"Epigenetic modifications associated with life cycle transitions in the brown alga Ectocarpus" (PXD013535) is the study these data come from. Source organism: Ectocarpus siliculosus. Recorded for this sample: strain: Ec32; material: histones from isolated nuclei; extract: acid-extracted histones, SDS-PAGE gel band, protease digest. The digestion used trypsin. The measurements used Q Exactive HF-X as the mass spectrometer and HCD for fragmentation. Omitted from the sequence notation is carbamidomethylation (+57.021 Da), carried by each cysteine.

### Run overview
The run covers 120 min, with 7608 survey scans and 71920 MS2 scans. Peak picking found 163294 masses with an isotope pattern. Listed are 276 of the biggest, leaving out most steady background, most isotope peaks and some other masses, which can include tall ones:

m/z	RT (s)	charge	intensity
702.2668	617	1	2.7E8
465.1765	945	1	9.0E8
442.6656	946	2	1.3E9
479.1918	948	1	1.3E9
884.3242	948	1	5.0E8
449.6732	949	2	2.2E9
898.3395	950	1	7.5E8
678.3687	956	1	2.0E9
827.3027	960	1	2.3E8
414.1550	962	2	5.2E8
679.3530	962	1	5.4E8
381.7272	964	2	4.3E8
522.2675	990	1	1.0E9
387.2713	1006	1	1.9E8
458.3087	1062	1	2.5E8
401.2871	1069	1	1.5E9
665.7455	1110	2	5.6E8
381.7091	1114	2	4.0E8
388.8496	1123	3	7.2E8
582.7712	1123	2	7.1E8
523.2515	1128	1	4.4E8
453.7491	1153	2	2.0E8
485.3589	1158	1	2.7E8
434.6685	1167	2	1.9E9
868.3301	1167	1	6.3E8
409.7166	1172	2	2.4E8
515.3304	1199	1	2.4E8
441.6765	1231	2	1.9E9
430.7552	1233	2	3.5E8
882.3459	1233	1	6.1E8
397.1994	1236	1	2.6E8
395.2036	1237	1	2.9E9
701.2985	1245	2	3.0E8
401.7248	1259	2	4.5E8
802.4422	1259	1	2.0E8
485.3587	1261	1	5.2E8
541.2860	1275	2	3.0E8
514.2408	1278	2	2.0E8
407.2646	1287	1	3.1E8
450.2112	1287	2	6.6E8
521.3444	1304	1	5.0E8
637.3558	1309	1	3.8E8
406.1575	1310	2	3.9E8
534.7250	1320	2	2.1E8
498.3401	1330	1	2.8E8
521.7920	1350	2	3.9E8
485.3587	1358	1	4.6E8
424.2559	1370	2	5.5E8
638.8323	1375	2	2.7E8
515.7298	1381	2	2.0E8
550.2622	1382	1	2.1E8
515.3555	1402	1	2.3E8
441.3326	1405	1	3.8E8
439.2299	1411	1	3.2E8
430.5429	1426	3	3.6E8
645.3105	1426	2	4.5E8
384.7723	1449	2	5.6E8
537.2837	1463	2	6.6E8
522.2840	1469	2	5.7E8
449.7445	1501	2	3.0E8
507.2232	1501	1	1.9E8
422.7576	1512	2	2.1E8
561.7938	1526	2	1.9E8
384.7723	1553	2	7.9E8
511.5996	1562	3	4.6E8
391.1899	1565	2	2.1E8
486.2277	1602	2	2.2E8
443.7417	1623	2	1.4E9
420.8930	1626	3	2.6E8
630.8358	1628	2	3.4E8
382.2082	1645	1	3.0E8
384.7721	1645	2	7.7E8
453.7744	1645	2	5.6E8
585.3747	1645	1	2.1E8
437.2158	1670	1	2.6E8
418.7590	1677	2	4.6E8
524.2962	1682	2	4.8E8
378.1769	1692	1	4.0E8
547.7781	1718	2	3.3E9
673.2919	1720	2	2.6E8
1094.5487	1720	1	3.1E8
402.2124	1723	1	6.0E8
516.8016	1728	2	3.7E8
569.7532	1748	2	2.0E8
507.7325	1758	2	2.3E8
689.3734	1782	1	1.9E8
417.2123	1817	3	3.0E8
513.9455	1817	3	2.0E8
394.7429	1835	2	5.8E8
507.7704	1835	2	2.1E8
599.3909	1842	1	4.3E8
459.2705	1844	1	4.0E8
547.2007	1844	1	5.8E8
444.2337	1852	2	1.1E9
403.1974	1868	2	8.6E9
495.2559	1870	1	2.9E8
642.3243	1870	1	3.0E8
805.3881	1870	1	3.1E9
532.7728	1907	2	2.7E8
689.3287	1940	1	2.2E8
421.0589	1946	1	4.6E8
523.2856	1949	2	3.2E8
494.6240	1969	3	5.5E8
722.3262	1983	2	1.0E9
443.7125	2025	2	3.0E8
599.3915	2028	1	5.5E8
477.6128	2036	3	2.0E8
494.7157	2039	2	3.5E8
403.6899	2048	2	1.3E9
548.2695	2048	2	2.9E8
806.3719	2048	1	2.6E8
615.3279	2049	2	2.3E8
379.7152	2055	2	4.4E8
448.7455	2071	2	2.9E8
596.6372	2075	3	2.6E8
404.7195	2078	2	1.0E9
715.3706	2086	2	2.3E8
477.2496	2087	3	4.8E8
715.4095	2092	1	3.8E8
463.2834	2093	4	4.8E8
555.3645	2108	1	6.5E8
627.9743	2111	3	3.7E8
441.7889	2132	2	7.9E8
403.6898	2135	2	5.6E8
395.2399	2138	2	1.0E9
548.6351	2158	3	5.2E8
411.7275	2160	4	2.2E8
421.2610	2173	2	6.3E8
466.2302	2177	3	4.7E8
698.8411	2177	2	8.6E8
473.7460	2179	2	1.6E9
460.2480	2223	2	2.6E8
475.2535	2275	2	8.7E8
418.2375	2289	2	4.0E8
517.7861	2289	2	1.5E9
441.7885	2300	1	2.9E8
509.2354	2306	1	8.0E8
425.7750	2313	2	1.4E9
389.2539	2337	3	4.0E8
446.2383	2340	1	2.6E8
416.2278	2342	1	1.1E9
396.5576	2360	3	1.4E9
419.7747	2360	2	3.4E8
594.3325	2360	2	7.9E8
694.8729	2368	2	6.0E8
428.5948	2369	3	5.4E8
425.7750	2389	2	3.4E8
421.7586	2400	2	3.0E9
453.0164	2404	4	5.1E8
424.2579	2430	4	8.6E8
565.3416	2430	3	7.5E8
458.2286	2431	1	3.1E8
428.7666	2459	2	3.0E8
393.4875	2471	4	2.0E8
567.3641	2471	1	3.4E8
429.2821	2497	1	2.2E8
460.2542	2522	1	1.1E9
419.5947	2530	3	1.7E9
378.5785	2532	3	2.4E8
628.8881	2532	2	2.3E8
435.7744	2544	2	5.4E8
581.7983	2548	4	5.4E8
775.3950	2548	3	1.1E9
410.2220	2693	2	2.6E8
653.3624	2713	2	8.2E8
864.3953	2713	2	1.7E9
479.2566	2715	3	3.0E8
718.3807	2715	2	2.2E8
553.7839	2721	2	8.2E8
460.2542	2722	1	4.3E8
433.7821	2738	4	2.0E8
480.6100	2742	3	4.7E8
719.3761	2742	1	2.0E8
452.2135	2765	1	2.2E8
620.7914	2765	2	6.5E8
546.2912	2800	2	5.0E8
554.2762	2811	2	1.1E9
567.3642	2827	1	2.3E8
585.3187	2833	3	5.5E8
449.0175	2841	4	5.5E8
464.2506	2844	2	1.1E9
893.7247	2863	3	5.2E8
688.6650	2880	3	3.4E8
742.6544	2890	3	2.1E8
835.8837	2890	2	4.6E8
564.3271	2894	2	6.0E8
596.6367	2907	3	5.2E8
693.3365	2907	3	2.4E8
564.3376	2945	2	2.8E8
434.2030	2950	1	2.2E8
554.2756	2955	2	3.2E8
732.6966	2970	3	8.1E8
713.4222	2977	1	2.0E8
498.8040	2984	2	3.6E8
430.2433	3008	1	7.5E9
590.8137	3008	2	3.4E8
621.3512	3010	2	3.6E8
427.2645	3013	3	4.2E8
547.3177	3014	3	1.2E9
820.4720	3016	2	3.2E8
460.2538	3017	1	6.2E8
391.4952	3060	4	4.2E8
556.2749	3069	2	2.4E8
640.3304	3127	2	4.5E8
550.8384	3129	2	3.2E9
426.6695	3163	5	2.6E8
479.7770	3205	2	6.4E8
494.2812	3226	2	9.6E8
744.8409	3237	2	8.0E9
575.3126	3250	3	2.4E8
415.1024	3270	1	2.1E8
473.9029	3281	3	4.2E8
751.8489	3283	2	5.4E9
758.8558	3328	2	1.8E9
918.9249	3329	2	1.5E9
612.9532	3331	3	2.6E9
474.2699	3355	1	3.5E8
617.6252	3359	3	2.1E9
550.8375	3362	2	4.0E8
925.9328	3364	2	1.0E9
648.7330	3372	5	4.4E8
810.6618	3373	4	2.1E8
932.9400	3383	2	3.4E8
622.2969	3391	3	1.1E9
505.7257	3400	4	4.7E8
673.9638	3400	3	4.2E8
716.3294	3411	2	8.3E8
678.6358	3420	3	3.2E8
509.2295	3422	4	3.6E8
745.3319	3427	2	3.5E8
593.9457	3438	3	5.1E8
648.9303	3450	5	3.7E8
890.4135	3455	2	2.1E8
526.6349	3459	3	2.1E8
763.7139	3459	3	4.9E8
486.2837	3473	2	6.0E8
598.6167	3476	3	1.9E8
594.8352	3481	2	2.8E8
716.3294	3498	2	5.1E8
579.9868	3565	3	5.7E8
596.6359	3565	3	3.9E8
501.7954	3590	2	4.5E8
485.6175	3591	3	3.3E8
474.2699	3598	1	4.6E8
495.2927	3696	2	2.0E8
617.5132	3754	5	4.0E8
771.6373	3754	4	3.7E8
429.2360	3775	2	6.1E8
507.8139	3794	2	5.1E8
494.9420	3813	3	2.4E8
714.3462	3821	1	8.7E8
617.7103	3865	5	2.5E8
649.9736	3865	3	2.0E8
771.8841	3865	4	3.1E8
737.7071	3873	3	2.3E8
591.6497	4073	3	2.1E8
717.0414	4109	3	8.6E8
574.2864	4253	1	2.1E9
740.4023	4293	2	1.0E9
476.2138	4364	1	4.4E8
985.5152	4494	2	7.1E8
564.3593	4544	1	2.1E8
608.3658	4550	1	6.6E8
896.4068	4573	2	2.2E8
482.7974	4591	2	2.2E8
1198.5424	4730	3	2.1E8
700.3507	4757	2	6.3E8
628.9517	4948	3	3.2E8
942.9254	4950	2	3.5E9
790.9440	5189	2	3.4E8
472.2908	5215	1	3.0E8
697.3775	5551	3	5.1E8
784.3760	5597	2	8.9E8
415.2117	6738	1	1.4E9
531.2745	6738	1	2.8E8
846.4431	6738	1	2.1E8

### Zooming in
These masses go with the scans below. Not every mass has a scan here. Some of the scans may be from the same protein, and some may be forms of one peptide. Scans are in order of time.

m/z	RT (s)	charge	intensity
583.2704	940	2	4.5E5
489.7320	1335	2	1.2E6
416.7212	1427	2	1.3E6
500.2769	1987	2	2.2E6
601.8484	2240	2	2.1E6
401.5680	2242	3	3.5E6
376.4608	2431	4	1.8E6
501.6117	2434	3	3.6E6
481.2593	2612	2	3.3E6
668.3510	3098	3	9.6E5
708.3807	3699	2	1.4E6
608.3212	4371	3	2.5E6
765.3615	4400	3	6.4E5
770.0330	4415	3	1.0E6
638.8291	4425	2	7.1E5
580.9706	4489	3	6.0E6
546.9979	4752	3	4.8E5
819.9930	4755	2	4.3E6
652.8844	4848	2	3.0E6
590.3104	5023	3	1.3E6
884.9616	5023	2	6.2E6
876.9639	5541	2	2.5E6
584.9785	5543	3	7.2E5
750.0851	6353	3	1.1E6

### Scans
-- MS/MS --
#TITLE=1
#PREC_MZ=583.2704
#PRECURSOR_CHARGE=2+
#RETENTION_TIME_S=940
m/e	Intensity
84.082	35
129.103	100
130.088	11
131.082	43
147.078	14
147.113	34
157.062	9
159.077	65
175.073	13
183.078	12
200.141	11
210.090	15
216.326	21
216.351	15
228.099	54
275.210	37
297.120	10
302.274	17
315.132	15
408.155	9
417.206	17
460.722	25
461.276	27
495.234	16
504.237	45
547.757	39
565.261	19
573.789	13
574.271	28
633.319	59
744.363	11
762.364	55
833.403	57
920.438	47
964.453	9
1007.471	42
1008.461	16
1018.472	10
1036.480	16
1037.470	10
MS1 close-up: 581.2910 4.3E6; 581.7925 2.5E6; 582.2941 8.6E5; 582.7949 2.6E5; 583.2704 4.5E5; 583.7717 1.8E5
Peak identities:
* 147.113 = y1
* 275.210 = y2
* 461.276 = y4
* 633.319 = y6
* 762.364 = y7
* 833.403 = y8
* 417.206 = y8++
* 920.438 = y9
* 460.722 = y9++
* 1007.471 = y10
* 504.237 = y10++
* 547.757 = y11++
* 159.077 = b2
* 129.103 = y1-H2O
* 130.088 = y1-NH3
* 744.363 = y7-H2O
* 495.234 = y10-H2O++
* 228.099 = b3-H2O
* 315.132 = b4-H2O
* 131.082 = a2
* 574.271 = prec-H2O++
* 147.078 = int. SS-CO
* 157.062 = int. SS-H2O
* 175.073 = int. SS
* 84.082 = imm K-NH3
What it could be:
#1 ASSSAEGDGEKK: firm
Protein: Uncharacterized protein (Esi_0073_0139, D7G6E5)

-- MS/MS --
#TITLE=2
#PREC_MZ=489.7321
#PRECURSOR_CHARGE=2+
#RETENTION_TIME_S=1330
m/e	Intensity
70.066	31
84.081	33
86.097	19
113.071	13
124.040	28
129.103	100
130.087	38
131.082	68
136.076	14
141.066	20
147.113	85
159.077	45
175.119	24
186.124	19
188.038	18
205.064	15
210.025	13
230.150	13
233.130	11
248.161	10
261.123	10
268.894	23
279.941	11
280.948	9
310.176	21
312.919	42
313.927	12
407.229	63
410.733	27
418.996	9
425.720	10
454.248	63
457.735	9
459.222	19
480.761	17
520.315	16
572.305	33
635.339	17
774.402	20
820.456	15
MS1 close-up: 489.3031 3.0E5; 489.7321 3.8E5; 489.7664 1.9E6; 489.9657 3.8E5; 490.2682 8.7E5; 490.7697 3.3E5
Peak identities:
* 147.113 = y1
* 774.402 = y8
* 205.064 = b2
* 129.103 = y1-H2O
* 130.087 = y1-NH3
* 141.066 = b2-CH4SO
* 457.735 = prec-CH4SO++
* 70.066 = imm P
* 84.081 = imm K-NH3
* 86.097 = imm L/I
What it could be:
#1 GM[Oxidation]GPSGISEK: tentative
Protein: Uncharacterized protein (Esi_0073_0139, D7G6E5), if the peptide is right

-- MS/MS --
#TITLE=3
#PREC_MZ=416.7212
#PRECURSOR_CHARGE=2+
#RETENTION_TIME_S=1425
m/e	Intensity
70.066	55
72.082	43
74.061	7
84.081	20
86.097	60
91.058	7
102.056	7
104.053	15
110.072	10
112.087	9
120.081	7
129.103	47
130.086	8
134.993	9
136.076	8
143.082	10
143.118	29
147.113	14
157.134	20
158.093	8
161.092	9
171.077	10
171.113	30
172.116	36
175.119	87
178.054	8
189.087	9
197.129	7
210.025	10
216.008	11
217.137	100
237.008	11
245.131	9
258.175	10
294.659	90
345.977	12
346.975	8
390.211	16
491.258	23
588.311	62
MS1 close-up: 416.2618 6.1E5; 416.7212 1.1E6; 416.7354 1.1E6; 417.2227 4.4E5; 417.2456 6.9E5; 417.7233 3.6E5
Peak identities:
* 175.119 = y1
* 390.211 = y3
* 491.258 = y4
* 588.311 = y5
* 294.659 = y5++
* 245.131 = b2
* 158.093 = y1-NH3
* 217.137 = a2
* 161.092 = int. TS-CO
* 171.077 = int. TS-H2O
* 189.087 = int. TS
* 70.066 = imm P
* 74.061 = imm T
* 86.097 = imm L/I
* 104.053 = imm M
* 112.087 = imm R-NH3
What it could be:
#1 MIPTSQR: tentative
Protein: Uncharacterized protein (Esi_0073_0139, D7G6E5), if the peptide is right

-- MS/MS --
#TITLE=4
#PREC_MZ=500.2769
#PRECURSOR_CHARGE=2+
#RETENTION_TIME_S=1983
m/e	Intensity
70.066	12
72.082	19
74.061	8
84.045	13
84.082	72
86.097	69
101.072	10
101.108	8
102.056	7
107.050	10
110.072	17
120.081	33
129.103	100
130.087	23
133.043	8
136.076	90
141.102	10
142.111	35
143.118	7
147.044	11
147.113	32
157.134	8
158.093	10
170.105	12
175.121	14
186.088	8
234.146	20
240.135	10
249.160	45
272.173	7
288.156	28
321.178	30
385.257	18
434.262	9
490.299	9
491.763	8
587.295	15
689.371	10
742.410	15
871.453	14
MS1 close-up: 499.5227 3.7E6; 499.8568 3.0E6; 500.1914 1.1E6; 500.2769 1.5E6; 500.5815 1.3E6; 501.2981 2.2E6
Peak identities:
* 175.121 = y1
* 272.173 = y2
* 385.257 = y3
* 742.410 = y6
* 871.453 = y7
* 158.093 = y1-NH3
* 240.135 = b2-H2O
* 101.108 = a1
* 491.763 = prec-NH3++
* 70.066 = imm P
* 84.045 = imm E-H2O
* 84.082 = imm K-NH3
* 86.097 = imm L/I
* 102.056 = imm E
What it could be:
#1 KEEIDLPR: firm
Protein: Uncharacterized protein (Esi_0073_0139, D7G6E5)

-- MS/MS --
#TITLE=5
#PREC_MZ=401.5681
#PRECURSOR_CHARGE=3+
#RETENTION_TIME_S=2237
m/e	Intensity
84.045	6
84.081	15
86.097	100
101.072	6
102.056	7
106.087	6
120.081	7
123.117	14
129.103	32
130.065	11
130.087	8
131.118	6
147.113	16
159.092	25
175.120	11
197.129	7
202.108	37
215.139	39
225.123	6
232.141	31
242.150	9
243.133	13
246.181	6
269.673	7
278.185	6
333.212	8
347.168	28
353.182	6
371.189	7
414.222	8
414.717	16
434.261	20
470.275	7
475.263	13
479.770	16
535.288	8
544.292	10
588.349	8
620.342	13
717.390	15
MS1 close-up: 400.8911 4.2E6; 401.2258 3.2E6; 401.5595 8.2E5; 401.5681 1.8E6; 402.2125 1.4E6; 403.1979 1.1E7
Peak identities:
* 147.113 = y1
* 246.181 = y2
* 333.212 = y3
* 434.261 = y4
* 620.342 = y5
* 470.275 = b4
* 129.103 = y1-H2O
* 130.087 = y1-NH3
* 84.081 = imm K-NH3
* 86.097 = imm L/I
* 159.092 = imm W
What it could be:
#1 IKNNLWTSVK: firm
Protein: Uncharacterized protein (Esi_0073_0139, D7G6E5)

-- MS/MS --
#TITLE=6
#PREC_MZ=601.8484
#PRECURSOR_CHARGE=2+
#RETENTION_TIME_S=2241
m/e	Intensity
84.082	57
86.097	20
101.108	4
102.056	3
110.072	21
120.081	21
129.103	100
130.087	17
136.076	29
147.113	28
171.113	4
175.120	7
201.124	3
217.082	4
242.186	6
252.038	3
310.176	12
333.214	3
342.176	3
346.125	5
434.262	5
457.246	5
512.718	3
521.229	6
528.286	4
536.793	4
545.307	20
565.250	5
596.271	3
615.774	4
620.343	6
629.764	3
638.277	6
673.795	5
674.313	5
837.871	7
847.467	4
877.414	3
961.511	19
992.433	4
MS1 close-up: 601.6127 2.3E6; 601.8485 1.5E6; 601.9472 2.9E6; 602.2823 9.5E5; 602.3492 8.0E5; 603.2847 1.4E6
Same neutral mass as scan 5, in a different charge state and at about the same time. Shared peaks include that scan's y1, y3, y4 and y5.
Peak identities:
* 147.113 = y1
* 333.214 = y3
* 434.262 = y4
* 620.343 = y5
* 847.467 = y7
* 961.511 = y8
* 545.307 = y9++
* 242.186 = b2
* 129.103 = y1-H2O
* 130.087 = y1-NH3
* 536.793 = y9-NH3++
* 342.176 = int. NNL
* 84.082 = imm K-NH3
* 86.097 = imm L/I
* 101.108 = imm K
What it could be:
#1 IKNNLWTSVK: firm
Protein: Uncharacterized protein (Esi_0073_0139, D7G6E5)
Another precursor seems to contribute: KSEEVTHDDYAAFYK [z=3] - y2 310.176, y3 457.246, y4 528.286, y7 877.414, y8 992.433

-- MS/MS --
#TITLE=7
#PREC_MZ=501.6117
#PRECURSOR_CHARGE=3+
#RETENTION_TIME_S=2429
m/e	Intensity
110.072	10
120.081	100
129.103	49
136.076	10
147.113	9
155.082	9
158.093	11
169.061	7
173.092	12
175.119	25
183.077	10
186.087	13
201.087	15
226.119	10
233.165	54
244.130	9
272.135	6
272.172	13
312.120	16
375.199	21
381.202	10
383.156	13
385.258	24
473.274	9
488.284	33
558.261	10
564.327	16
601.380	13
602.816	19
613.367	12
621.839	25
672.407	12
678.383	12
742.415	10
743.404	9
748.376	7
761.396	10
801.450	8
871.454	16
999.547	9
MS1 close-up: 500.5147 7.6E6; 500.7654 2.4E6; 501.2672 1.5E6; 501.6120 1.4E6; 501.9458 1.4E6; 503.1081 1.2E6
Relative to scan 4, the neutral mass is about 503.27 Da heavier. The peaks in common include scan 4's y1, y2, y3, y6 and y7.
Peak identities:
* 175.119 = y1
* 272.172 = y2
* 385.258 = y3
* 613.367 = y5
* 742.415 = y6
* 871.454 = y7
* 999.547 = y8
* 564.327 = y9++
* 621.839 = y10++
* 678.383 = y11++
* 158.093 = y1-NH3
* 244.130 = b4-NH3++
* 743.404 = b6-H2O
* 233.165 = a2
* 120.081 = imm F
What it could be:
#1 FIDKKEEIDLPR: firm
Protein: Uncharacterized protein (Esi_0073_0139, D7G6E5)

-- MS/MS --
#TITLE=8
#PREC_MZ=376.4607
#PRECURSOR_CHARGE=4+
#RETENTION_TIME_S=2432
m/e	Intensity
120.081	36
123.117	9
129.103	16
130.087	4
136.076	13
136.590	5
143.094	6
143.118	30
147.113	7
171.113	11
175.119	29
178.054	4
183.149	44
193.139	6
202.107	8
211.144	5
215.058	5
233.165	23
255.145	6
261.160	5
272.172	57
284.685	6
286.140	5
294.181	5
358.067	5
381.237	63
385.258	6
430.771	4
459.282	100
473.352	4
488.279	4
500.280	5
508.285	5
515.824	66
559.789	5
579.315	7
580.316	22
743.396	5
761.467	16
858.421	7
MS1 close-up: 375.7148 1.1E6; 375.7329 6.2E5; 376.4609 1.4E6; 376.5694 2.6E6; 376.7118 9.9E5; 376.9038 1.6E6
Same neutral mass as scan 7, in a different charge state and at about the same time. Shared peaks include scan 7's y1, y2 and y3.
Peak identities:
* 175.119 = y1
* 272.172 = y2
* 136.590 = y2++
* 385.258 = y3
* 500.280 = y4
* 261.160 = b2
* 559.789 = b9++
* 255.145 = y2-NH3
* 233.165 = a2
* 120.081 = imm F
What it could be:
#1 FIDKKEEIDLPR: good
Protein: Uncharacterized protein (Esi_0073_0139, D7G6E5)

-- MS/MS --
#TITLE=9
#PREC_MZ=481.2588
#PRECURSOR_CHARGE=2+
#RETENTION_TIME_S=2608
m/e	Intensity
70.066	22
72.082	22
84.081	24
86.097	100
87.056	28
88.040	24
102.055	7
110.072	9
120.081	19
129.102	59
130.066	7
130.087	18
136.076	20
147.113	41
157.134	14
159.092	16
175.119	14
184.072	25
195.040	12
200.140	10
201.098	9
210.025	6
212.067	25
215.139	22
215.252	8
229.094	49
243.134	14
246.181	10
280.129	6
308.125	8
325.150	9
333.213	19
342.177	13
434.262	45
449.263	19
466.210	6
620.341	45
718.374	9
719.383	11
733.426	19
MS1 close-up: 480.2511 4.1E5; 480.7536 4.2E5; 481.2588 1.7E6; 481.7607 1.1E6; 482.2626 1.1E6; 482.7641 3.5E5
Compared with scan 6, this peptide measures about 241.18 Da lighter. Shared peaks include scan 6's y1, y3, y4 and y5.
Peak identities:
* 147.113 = y1
* 246.181 = y2
* 333.213 = y3
* 434.262 = y4
* 620.341 = y5
* 733.426 = y6
* 229.094 = b2
* 342.177 = b3
* 129.102 = y1-H2O
* 130.087 = y1-NH3
* 212.067 = b2-NH3
* 325.150 = b3-NH3
* 87.056 = a1
* 201.098 = a2
* 72.082 = imm V
* 84.081 = imm K-NH3
* 86.097 = imm L/I
* 159.092 = imm W
What it could be:
#1 NNLWTSVK: firm
Protein: Uncharacterized protein (Esi_0073_0139, D7G6E5)

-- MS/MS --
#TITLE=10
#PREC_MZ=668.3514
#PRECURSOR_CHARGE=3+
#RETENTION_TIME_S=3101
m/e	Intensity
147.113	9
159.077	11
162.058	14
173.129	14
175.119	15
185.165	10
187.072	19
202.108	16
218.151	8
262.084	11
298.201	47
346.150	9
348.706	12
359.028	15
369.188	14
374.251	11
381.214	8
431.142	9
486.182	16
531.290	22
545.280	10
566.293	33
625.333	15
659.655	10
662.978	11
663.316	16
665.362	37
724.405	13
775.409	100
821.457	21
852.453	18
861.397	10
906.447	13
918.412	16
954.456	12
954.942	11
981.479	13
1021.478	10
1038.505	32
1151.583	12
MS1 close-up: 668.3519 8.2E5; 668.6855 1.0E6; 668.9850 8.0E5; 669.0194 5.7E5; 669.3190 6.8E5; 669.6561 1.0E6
Peak identities:
* 147.113 = y1
* 218.151 = y2
* 381.214 = y3
* 566.293 = y6
* 665.362 = y7
* 821.457 = y9
* 981.479 = y10
* 1038.505 = y11
* 1151.583 = y12
* 625.333 = b6
* 724.405 = b7
* 852.453 = b8
* 1021.478 = y11-NH3
What it could be:
#1 PGKENVVQIGCGVVGGAYAK: firm
Protein: GDP-mannose 6-dehydrogenase (ALGD2, D7FM80)
Another precursor seems to contribute: GEEDMPFPSATR [z=2] - y1 175.119, b2 187.072, b4 431.142, y5 531.290, y7 775.409, y8 906.447

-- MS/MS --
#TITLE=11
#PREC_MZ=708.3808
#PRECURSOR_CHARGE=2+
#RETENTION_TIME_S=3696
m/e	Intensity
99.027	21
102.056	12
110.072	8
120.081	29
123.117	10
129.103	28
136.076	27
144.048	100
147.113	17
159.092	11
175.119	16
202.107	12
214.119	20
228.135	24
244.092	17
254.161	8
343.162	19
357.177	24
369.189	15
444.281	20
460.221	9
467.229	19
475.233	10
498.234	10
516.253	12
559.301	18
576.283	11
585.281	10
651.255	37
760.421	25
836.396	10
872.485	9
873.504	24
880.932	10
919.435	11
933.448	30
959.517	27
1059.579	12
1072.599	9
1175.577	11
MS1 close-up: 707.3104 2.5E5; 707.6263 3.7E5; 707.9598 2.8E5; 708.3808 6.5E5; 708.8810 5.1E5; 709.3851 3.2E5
Peak identities:
* 147.113 = y1
* 444.281 = y4
* 760.421 = y7
* 873.504 = y8
* 1059.579 = y9
* 228.135 = b2
* 357.177 = b3
* 129.103 = y1-H2O
* 102.056 = imm E
* 159.092 = imm W
What it could be:
#1 INEWITNTPSLK: firm
Protein: GDP-mannose 6-dehydrogenase (ALGD2, D7FM80)

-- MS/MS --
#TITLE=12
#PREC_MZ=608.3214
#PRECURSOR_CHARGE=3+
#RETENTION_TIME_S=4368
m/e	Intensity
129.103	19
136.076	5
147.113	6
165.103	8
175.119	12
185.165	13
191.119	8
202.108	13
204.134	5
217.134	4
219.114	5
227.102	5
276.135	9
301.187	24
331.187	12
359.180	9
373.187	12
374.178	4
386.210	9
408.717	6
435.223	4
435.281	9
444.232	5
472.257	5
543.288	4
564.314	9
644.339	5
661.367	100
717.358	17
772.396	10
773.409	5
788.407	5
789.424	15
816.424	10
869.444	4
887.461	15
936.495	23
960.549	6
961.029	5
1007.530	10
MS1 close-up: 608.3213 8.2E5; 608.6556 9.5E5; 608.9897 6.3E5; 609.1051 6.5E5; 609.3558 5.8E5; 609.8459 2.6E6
Peak identities:
* 175.119 = y1
* 564.314 = y4
* 661.367 = y5
* 331.187 = y5++
* 789.424 = y6
* 936.495 = y7
* 1007.530 = y8
* 717.358 = b6
* 359.180 = b6++
* 816.424 = b7
* 408.717 = b7++
* 887.461 = b8
* 444.232 = b8++
* 644.339 = y5-NH3
* 772.396 = y6-NH3
* 386.210 = y6-H2O++
* 869.444 = b8-H2O
* 435.223 = b8-H2O++
* 191.119 = int. AF-CO
* 219.114 = int. AF
* 227.102 = int. PE
* 276.135 = int. FQ
* 373.187 = int. PFQ
* 472.257 = int. PFQV
What it could be:
#1 TDKPFQVAFQPEFLR: firm
Protein: GDP-mannose 6-dehydrogenase (ALGD2, D7FM80)

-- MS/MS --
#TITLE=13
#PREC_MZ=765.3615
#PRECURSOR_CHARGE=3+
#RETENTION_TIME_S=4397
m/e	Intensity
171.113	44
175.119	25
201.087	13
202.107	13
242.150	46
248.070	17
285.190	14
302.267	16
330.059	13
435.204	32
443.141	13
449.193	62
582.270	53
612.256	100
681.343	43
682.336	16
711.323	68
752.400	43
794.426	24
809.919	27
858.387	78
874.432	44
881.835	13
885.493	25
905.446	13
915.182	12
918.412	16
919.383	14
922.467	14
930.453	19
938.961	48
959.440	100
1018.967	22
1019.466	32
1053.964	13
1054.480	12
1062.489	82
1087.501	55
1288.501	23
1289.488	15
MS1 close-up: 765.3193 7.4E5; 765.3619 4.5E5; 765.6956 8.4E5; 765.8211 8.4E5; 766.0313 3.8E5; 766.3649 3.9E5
Peak identities:
* 435.204 = y4
* 582.270 = y5
* 681.343 = y6
* 794.426 = y7
* 922.467 = y8
* 752.400 = y13++
* 809.919 = y14++
* 874.432 = y15++
* 938.961 = y16++
* 1018.967 = y17++
* 1062.489 = y18++
* 171.113 = b2
* 930.453 = b16++
* 905.446 = y8-NH3
* 1053.964 = y18-NH3++
* 1019.466 = y17++ isotope
What it could be:
#1 AVSCEEDARAPWQIVFGCAK: firm
Protein: GDP-mannose 6-dehydrogenase (ALGD2, D7FM80)

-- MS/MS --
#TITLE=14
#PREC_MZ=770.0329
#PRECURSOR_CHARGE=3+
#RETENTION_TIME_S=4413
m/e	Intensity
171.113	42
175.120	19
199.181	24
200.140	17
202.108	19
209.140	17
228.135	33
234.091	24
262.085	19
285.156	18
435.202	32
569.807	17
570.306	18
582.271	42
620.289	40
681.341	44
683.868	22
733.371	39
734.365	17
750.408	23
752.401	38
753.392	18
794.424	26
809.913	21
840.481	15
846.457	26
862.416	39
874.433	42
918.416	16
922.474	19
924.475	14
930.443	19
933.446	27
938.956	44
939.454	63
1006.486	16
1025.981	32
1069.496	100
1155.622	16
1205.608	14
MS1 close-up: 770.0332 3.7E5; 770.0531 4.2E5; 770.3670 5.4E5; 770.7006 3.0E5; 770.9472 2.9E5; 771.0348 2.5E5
Against scan 13, the neutral mass is about 14.01 Da heavier. The peaks in common include scan 13's y4, y5, y6, y7, y8, y13++, y14++ and y15++. Moved by the same mass, divided by the ion's charge: that scan's y17++ to 1025.981, y18++ to 1069.496.
Peak identities:
* 435.202 = y4
* 582.271 = y5
* 681.341 = y6
* 794.424 = y7
* 922.474 = y8
* 1205.608 = y10
* 752.401 = y13++
* 809.913 = y14++
* 874.433 = y15++
* 1025.981 = y17++
* 1069.496 = y18++
* 171.113 = b2
* 200.140 = y2-H2O
What it could be:
#1 AVSCE[Methyl]EDARAPWQIVFGCAK: good
#2 AVSCEEDAR[Methyl]APWQIVFGCAK: speculative
Positional isomers that this scan does not fully resolve.
Protein: GDP-mannose 6-dehydrogenase (ALGD2, D7FM80)

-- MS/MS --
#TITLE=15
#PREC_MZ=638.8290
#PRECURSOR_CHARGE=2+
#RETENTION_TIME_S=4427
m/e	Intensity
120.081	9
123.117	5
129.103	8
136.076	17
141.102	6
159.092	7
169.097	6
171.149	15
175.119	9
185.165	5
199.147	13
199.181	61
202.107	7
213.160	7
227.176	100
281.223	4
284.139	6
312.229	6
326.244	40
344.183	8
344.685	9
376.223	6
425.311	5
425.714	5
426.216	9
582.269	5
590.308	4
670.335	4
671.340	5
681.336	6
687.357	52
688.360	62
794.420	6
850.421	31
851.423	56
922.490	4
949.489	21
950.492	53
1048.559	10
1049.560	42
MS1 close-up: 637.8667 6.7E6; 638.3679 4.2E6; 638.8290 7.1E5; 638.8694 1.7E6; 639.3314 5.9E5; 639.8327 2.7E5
Relative to scan 13, the neutral mass is about 1017.42 Da lighter. Shared peaks include scan 13's y5, y6 and y7.
Peak identities:
* 582.269 = y5
* 681.336 = y6
* 794.420 = y7
* 922.490 = y8
* 169.097 = b2
* 129.103 = y1-H2O
* 141.102 = a2
* 120.081 = imm F
* 159.092 = imm W
What it could be:
#1 APWQIVFGCAK: good
Protein: GDP-mannose 6-dehydrogenase (ALGD2, D7FM80)
Another precursor seems to contribute: LLVVYPWTQR [z=2] - y1 175.119, b2 227.176, b3 326.244, b4 425.311, y5 687.357, y6 850.421, y7 949.489, y8 1048.559

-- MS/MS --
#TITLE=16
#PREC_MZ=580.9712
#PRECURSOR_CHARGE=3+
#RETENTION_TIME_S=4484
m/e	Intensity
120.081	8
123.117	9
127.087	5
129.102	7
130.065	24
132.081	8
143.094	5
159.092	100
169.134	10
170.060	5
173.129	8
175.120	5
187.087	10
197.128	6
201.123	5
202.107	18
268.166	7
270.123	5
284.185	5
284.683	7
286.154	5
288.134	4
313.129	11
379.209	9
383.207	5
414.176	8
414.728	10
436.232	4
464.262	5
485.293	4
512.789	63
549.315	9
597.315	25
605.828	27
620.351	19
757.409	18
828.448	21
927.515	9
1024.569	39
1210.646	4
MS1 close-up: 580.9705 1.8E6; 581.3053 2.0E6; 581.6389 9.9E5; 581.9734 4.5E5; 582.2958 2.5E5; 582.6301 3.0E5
Peak identities:
* 175.120 = y1
* 436.232 = y3
* 549.315 = y4
* 620.351 = y5
* 757.409 = y6
* 379.209 = y6++
* 828.448 = y7
* 414.728 = y7++
* 927.515 = y8
* 464.262 = y8++
* 1024.569 = y9
* 512.789 = y9++
* 1210.646 = y10
* 605.828 = y10++
* 597.315 = y10-NH3++
* 313.129 = b3-H2O
* 414.176 = b4-H2O
* 169.134 = int. PV-CO
* 173.129 = int. TV-CO
* 197.128 = int. PV
* 201.123 = int. TV
* 268.166 = int. PVA
* 270.123 = int. WT-H2O
* 286.154 = int. VW
* 288.134 = int. WT
* 383.207 = int. VWP
* 120.081 = imm F
* 159.092 = imm W
What it could be:
#1 GSWTVWPVAHAINFR: firm
Protein: Uncharacterized protein (Esi_0073_0139, D7G6E5)

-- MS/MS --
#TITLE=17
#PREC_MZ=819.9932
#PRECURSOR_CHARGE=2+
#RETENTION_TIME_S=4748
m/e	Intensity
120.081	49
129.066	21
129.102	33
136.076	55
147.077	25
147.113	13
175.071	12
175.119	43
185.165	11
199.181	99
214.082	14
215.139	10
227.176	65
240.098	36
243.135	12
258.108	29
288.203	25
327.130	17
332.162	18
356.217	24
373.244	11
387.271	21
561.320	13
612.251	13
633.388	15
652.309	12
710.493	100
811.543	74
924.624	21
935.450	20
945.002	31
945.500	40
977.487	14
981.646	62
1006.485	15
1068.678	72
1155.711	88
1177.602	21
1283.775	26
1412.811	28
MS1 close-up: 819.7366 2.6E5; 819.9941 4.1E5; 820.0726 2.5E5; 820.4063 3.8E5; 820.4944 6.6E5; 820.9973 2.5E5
Peak identities:
* 175.119 = y1
* 288.203 = y2
* 387.271 = y3
* 710.493 = y6
* 811.543 = y7
* 924.624 = y8
* 981.646 = y9
* 1068.678 = y10
* 1155.711 = y11
* 1283.775 = y12
* 1412.811 = y13
* 227.176 = b2
* 356.217 = b3
* 633.388 = y12-H2O++
* 199.181 = a2
* 147.077 = int. SS-CO
* 175.071 = int. SS
* 215.139 = int. LT
* 240.098 = int. EQ-H2O
* 243.135 = int. IE
* 258.108 = int. EQ
What it could be:
#1 LIEQSSGLTPILVIR: firm
Protein: GDP-mannose 6-dehydrogenase (ALGD2, D7FM80)

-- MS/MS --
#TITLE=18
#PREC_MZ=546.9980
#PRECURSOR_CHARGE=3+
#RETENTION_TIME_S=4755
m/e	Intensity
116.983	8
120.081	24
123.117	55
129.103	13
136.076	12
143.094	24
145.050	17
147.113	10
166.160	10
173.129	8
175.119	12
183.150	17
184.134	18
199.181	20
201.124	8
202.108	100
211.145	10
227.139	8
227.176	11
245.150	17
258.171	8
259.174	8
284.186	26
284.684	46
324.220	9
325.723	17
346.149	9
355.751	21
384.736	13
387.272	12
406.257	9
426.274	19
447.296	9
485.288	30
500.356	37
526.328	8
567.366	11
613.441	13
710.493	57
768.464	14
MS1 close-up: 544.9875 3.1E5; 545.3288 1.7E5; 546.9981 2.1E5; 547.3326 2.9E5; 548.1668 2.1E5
The same neutral mass as scan 17, in a different charge state and at about the same time. Recurring here: scan 17's b2, y1, y3 and y6.
Peak identities:
* 175.119 = y1
* 387.272 = y3
* 500.356 = y4
* 613.441 = y5
* 710.493 = y6
* 355.751 = y6++
* 227.176 = b2
* 526.328 = y10-NH3++
* 199.181 = a2
What it could be:
#1 LIEQSSGLTPILVIR: good
Protein: GDP-mannose 6-dehydrogenase (ALGD2, D7FM80)

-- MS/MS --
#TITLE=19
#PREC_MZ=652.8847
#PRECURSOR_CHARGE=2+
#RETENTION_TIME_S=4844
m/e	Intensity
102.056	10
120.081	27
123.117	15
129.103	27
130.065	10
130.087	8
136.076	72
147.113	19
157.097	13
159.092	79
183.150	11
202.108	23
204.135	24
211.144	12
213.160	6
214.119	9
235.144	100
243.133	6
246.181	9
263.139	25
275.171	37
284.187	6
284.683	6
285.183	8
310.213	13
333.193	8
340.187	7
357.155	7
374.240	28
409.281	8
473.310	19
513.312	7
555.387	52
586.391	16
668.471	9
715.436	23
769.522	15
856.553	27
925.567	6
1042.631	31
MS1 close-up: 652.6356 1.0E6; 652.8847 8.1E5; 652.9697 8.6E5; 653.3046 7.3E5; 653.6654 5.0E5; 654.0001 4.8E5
Peak identities:
* 147.113 = y1
* 246.181 = y2
* 555.387 = y5
* 668.471 = y6
* 769.522 = y7
* 856.553 = y8
* 1042.631 = y9
* 263.139 = b2
* 129.103 = y1-H2O
* 130.087 = y1-NH3
* 235.144 = a2
* 183.150 = int. IP-CO
* 211.144 = int. IP
* 213.160 = int. LV
* 310.213 = int. PLV
* 409.281 = int. PLVV
* 136.076 = imm Y
* 159.092 = imm W
What it could be:
#1 YVWSTIPLVVK: firm
Protein: GDP-mannose 6-dehydrogenase (ALGD2, D7FM80)

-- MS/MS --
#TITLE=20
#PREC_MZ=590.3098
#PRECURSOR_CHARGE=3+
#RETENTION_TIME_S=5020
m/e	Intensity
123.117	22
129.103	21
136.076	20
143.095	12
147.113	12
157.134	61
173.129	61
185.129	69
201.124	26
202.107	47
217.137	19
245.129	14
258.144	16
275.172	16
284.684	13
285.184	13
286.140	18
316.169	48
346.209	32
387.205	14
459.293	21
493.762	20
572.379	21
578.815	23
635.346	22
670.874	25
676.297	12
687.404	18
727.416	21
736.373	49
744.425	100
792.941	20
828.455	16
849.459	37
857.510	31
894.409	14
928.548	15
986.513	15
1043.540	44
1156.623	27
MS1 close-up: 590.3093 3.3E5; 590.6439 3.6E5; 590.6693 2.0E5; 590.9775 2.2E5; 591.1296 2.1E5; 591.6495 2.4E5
Peak identities:
* 147.113 = y1
* 275.172 = y2
* 346.209 = y3
* 459.293 = y4
* 572.379 = y5
* 687.404 = y6
* 744.425 = y7
* 857.510 = y8
* 928.548 = y9
* 201.124 = b2
* 129.103 = y1-H2O
* 258.144 = y2-NH3
* 676.297 = b7-H2O
* 894.409 = b9-H2O
* 173.129 = a2
* 286.140 = int. LGD
What it could be:
#1 SLTSM[Oxidation]TGFALGDLLAQK: firm
Protein: Uncharacterized protein (Esi_0073_0139, D7G6E5)
Another precursor seems to contribute: IAMLAILGHITAQNFR [z=3] - b2 185.129, b3 316.169, y6 736.373, y7 849.459, y8 986.513, y9 1043.540, y10 1156.623

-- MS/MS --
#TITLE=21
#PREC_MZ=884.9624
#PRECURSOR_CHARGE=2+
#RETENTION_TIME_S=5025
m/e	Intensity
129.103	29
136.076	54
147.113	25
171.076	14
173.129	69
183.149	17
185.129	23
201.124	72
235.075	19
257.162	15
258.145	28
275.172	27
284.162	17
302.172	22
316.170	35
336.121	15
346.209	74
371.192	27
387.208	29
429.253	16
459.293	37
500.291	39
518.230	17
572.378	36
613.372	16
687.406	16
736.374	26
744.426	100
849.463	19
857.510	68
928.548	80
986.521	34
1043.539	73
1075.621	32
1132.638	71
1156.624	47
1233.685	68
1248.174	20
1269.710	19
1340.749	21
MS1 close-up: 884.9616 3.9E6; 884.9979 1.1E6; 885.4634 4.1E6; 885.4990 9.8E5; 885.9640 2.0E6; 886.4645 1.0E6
Same neutral mass as scan 20, in a different charge state and at about the same time. Shared peaks include that scan's y2, y3, y4, y5, y6, y7, y8 and y9.
Peak identities:
* 147.113 = y1
* 275.172 = y2
* 346.209 = y3
* 459.293 = y4
* 572.378 = y5
* 687.406 = y6
* 744.426 = y7
* 857.510 = y8
* 928.548 = y9
* 1075.621 = y10
* 1132.638 = y11
* 1233.685 = y12
* 201.124 = b2
* 302.172 = b3
* 129.103 = y1-H2O
* 257.162 = y2-H2O
* 258.145 = y2-NH3
* 284.162 = b3-H2O
* 371.192 = b4-H2O
* 518.230 = b5-H2O
* 173.129 = a2
* 235.075 = int. SM[Oxidation]
* 336.121 = int. TSM[Oxidation]
What it could be:
#1 SLTSM[Oxidation]TGFALGDLLAQK: firm
Protein: Uncharacterized protein (Esi_0073_0139, D7G6E5)
Another precursor seems to contribute: IAMLAILGHITAQNFR [z=2] - b2 185.129, b3 316.170, b4 429.253, b5 500.291, b6 613.372, y6 736.374, y7 849.463, y8 986.521, y9 1043.539, y10 1156.624, y11 1269.710, y12 1340.749

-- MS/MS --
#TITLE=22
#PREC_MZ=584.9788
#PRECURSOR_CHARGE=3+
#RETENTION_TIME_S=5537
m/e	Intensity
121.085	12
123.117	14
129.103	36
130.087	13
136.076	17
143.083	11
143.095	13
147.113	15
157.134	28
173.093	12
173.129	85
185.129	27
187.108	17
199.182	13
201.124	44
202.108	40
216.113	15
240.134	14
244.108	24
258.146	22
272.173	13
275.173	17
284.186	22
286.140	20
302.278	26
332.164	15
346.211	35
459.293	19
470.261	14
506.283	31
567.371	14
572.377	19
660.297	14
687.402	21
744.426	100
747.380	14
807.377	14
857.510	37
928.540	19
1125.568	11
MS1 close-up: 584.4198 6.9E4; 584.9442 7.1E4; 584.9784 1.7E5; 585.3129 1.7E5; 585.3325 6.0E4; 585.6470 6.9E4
Relative to scan 20, this peptide measures about 15.99 Da lighter. Recurring here: scan 20's y2, y3, y4, y5, y6, y7, y8 and y9.
Peak identities:
* 147.113 = y1
* 275.173 = y2
* 346.211 = y3
* 459.293 = y4
* 572.377 = y5
* 687.402 = y6
* 744.426 = y7
* 857.510 = y8
* 928.540 = y9
* 201.124 = b2
* 129.103 = y1-H2O
* 130.087 = y1-NH3
* 258.146 = y2-NH3
* 660.297 = b7-H2O
* 807.377 = b8-H2O
* 173.129 = a2
* 157.134 = int. AL-CO
* 185.129 = int. AL
* 286.140 = int. LGD
What it could be:
#1 SLTSMTGFALGDLLAQK: firm
Protein: Uncharacterized protein (Esi_0073_0139, D7G6E5)

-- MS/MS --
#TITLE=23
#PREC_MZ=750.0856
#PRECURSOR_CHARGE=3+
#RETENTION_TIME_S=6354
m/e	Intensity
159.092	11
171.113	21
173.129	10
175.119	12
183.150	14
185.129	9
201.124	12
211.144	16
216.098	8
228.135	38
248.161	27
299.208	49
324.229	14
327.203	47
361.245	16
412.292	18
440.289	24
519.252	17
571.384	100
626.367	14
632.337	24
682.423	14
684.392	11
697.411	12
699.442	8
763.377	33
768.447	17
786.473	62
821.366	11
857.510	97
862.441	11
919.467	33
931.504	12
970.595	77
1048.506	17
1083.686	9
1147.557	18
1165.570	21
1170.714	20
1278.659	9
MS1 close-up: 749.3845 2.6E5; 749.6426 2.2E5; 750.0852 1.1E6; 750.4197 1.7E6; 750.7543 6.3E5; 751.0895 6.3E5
Peak identities:
* 248.161 = y2
* 361.245 = y3
* 571.384 = y5
* 699.442 = y6
* 786.473 = y7
* 857.510 = y8
* 970.595 = y9
* 1083.686 = y10
* 1170.714 = y11
* 171.113 = b2
* 228.135 = b3
* 327.203 = b4
* 440.289 = b5
* 626.367 = b6
* 697.411 = b7
* 768.447 = b8
* 931.504 = b9
* 1165.570 = b11
* 1278.659 = b12
* 1147.557 = b11-H2O
* 299.208 = a4
* 412.292 = a5
* 173.129 = int. SL-CO
* 183.150 = int. PL-CO
* 185.129 = int. LA
* 201.124 = int. SL
* 211.144 = int. PL
* 216.098 = int. SQ
* 324.229 = int. PLL
* 159.092 = imm W
What it could be:
#1 GLGVIWAAYM[Oxidation]SLLASQPLLTK: firm
Protein: Uncharacterized protein (Esi_0073_0139, D7G6E5)

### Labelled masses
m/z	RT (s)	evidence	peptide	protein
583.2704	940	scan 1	ASSSAEGDGEKK	Uncharacterized protein (D7G6E5)
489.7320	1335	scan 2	GM[Oxidation]GPSGISEK (only a guess)	Uncharacterized protein (D7G6E5), if the peptide is right
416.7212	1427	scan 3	MIPTSQR (uncertain)	Uncharacterized protein (D7G6E5), if the peptide is right
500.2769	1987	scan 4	KEEIDLPR	Uncharacterized protein (D7G6E5)
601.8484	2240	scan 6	IKNNLWTSVK	Uncharacterized protein (D7G6E5)
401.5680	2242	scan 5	IKNNLWTSVK	Uncharacterized protein (D7G6E5)
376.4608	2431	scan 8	FIDKKEEIDLPR	Uncharacterized protein (D7G6E5)
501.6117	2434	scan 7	FIDKKEEIDLPR	Uncharacterized protein (D7G6E5)
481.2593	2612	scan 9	NNLWTSVK	Uncharacterized protein (D7G6E5)
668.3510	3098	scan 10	PGKENVVQIGCGVVGGAYAK	ALGD2
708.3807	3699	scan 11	INEWITNTPSLK	ALGD2
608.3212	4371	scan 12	TDKPFQVAFQPEFLR	ALGD2
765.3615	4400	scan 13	AVSCEEDARAPWQIVFGCAK	ALGD2
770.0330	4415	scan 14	AVSCE[Methyl]EDARAPWQIVFGCAK (site uncertain)	ALGD2
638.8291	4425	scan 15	APWQIVFGCAK	ALGD2
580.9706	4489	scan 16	GSWTVWPVAHAINFR	Uncharacterized protein (D7G6E5)
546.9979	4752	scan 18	LIEQSSGLTPILVIR	ALGD2
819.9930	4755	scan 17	LIEQSSGLTPILVIR	ALGD2
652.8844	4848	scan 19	YVWSTIPLVVK	ALGD2
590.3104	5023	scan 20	SLTSM[Oxidation]TGFALGDLLAQK	Uncharacterized protein (D7G6E5)
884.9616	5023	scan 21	SLTSM[Oxidation]TGFALGDLLAQK	Uncharacterized protein (D7G6E5)
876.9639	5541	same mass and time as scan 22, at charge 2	SLTSMTGFALGDLLAQK	Uncharacterized protein (D7G6E5)
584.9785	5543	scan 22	SLTSMTGFALGDLLAQK	Uncharacterized protein (D7G6E5)
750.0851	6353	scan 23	GLGVIWAAYM[Oxidation]SLLASQPLLTK	Uncharacterized protein (D7G6E5)

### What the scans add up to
- Scans 1, 4, 5, 6, 7, 8, 9, 16, 20, 21, 22 and 23: 8 peptides of Uncharacterized protein (Esi_0073_0139, D7G6E5). These scans cover residues 108-119, 122-171 and 244-268 of its 297 residues. Scans 2 and 3 may belong here too.
- Scans 10, 11, 12, 13, 14, 15, 17, 18 and 19: 7 peptides of GDP-mannose 6-dehydrogenase (ALGD2, D7FM80). These scans cover residues 2-21, 84-109, 128-162 and 287-298 of its 315 residues.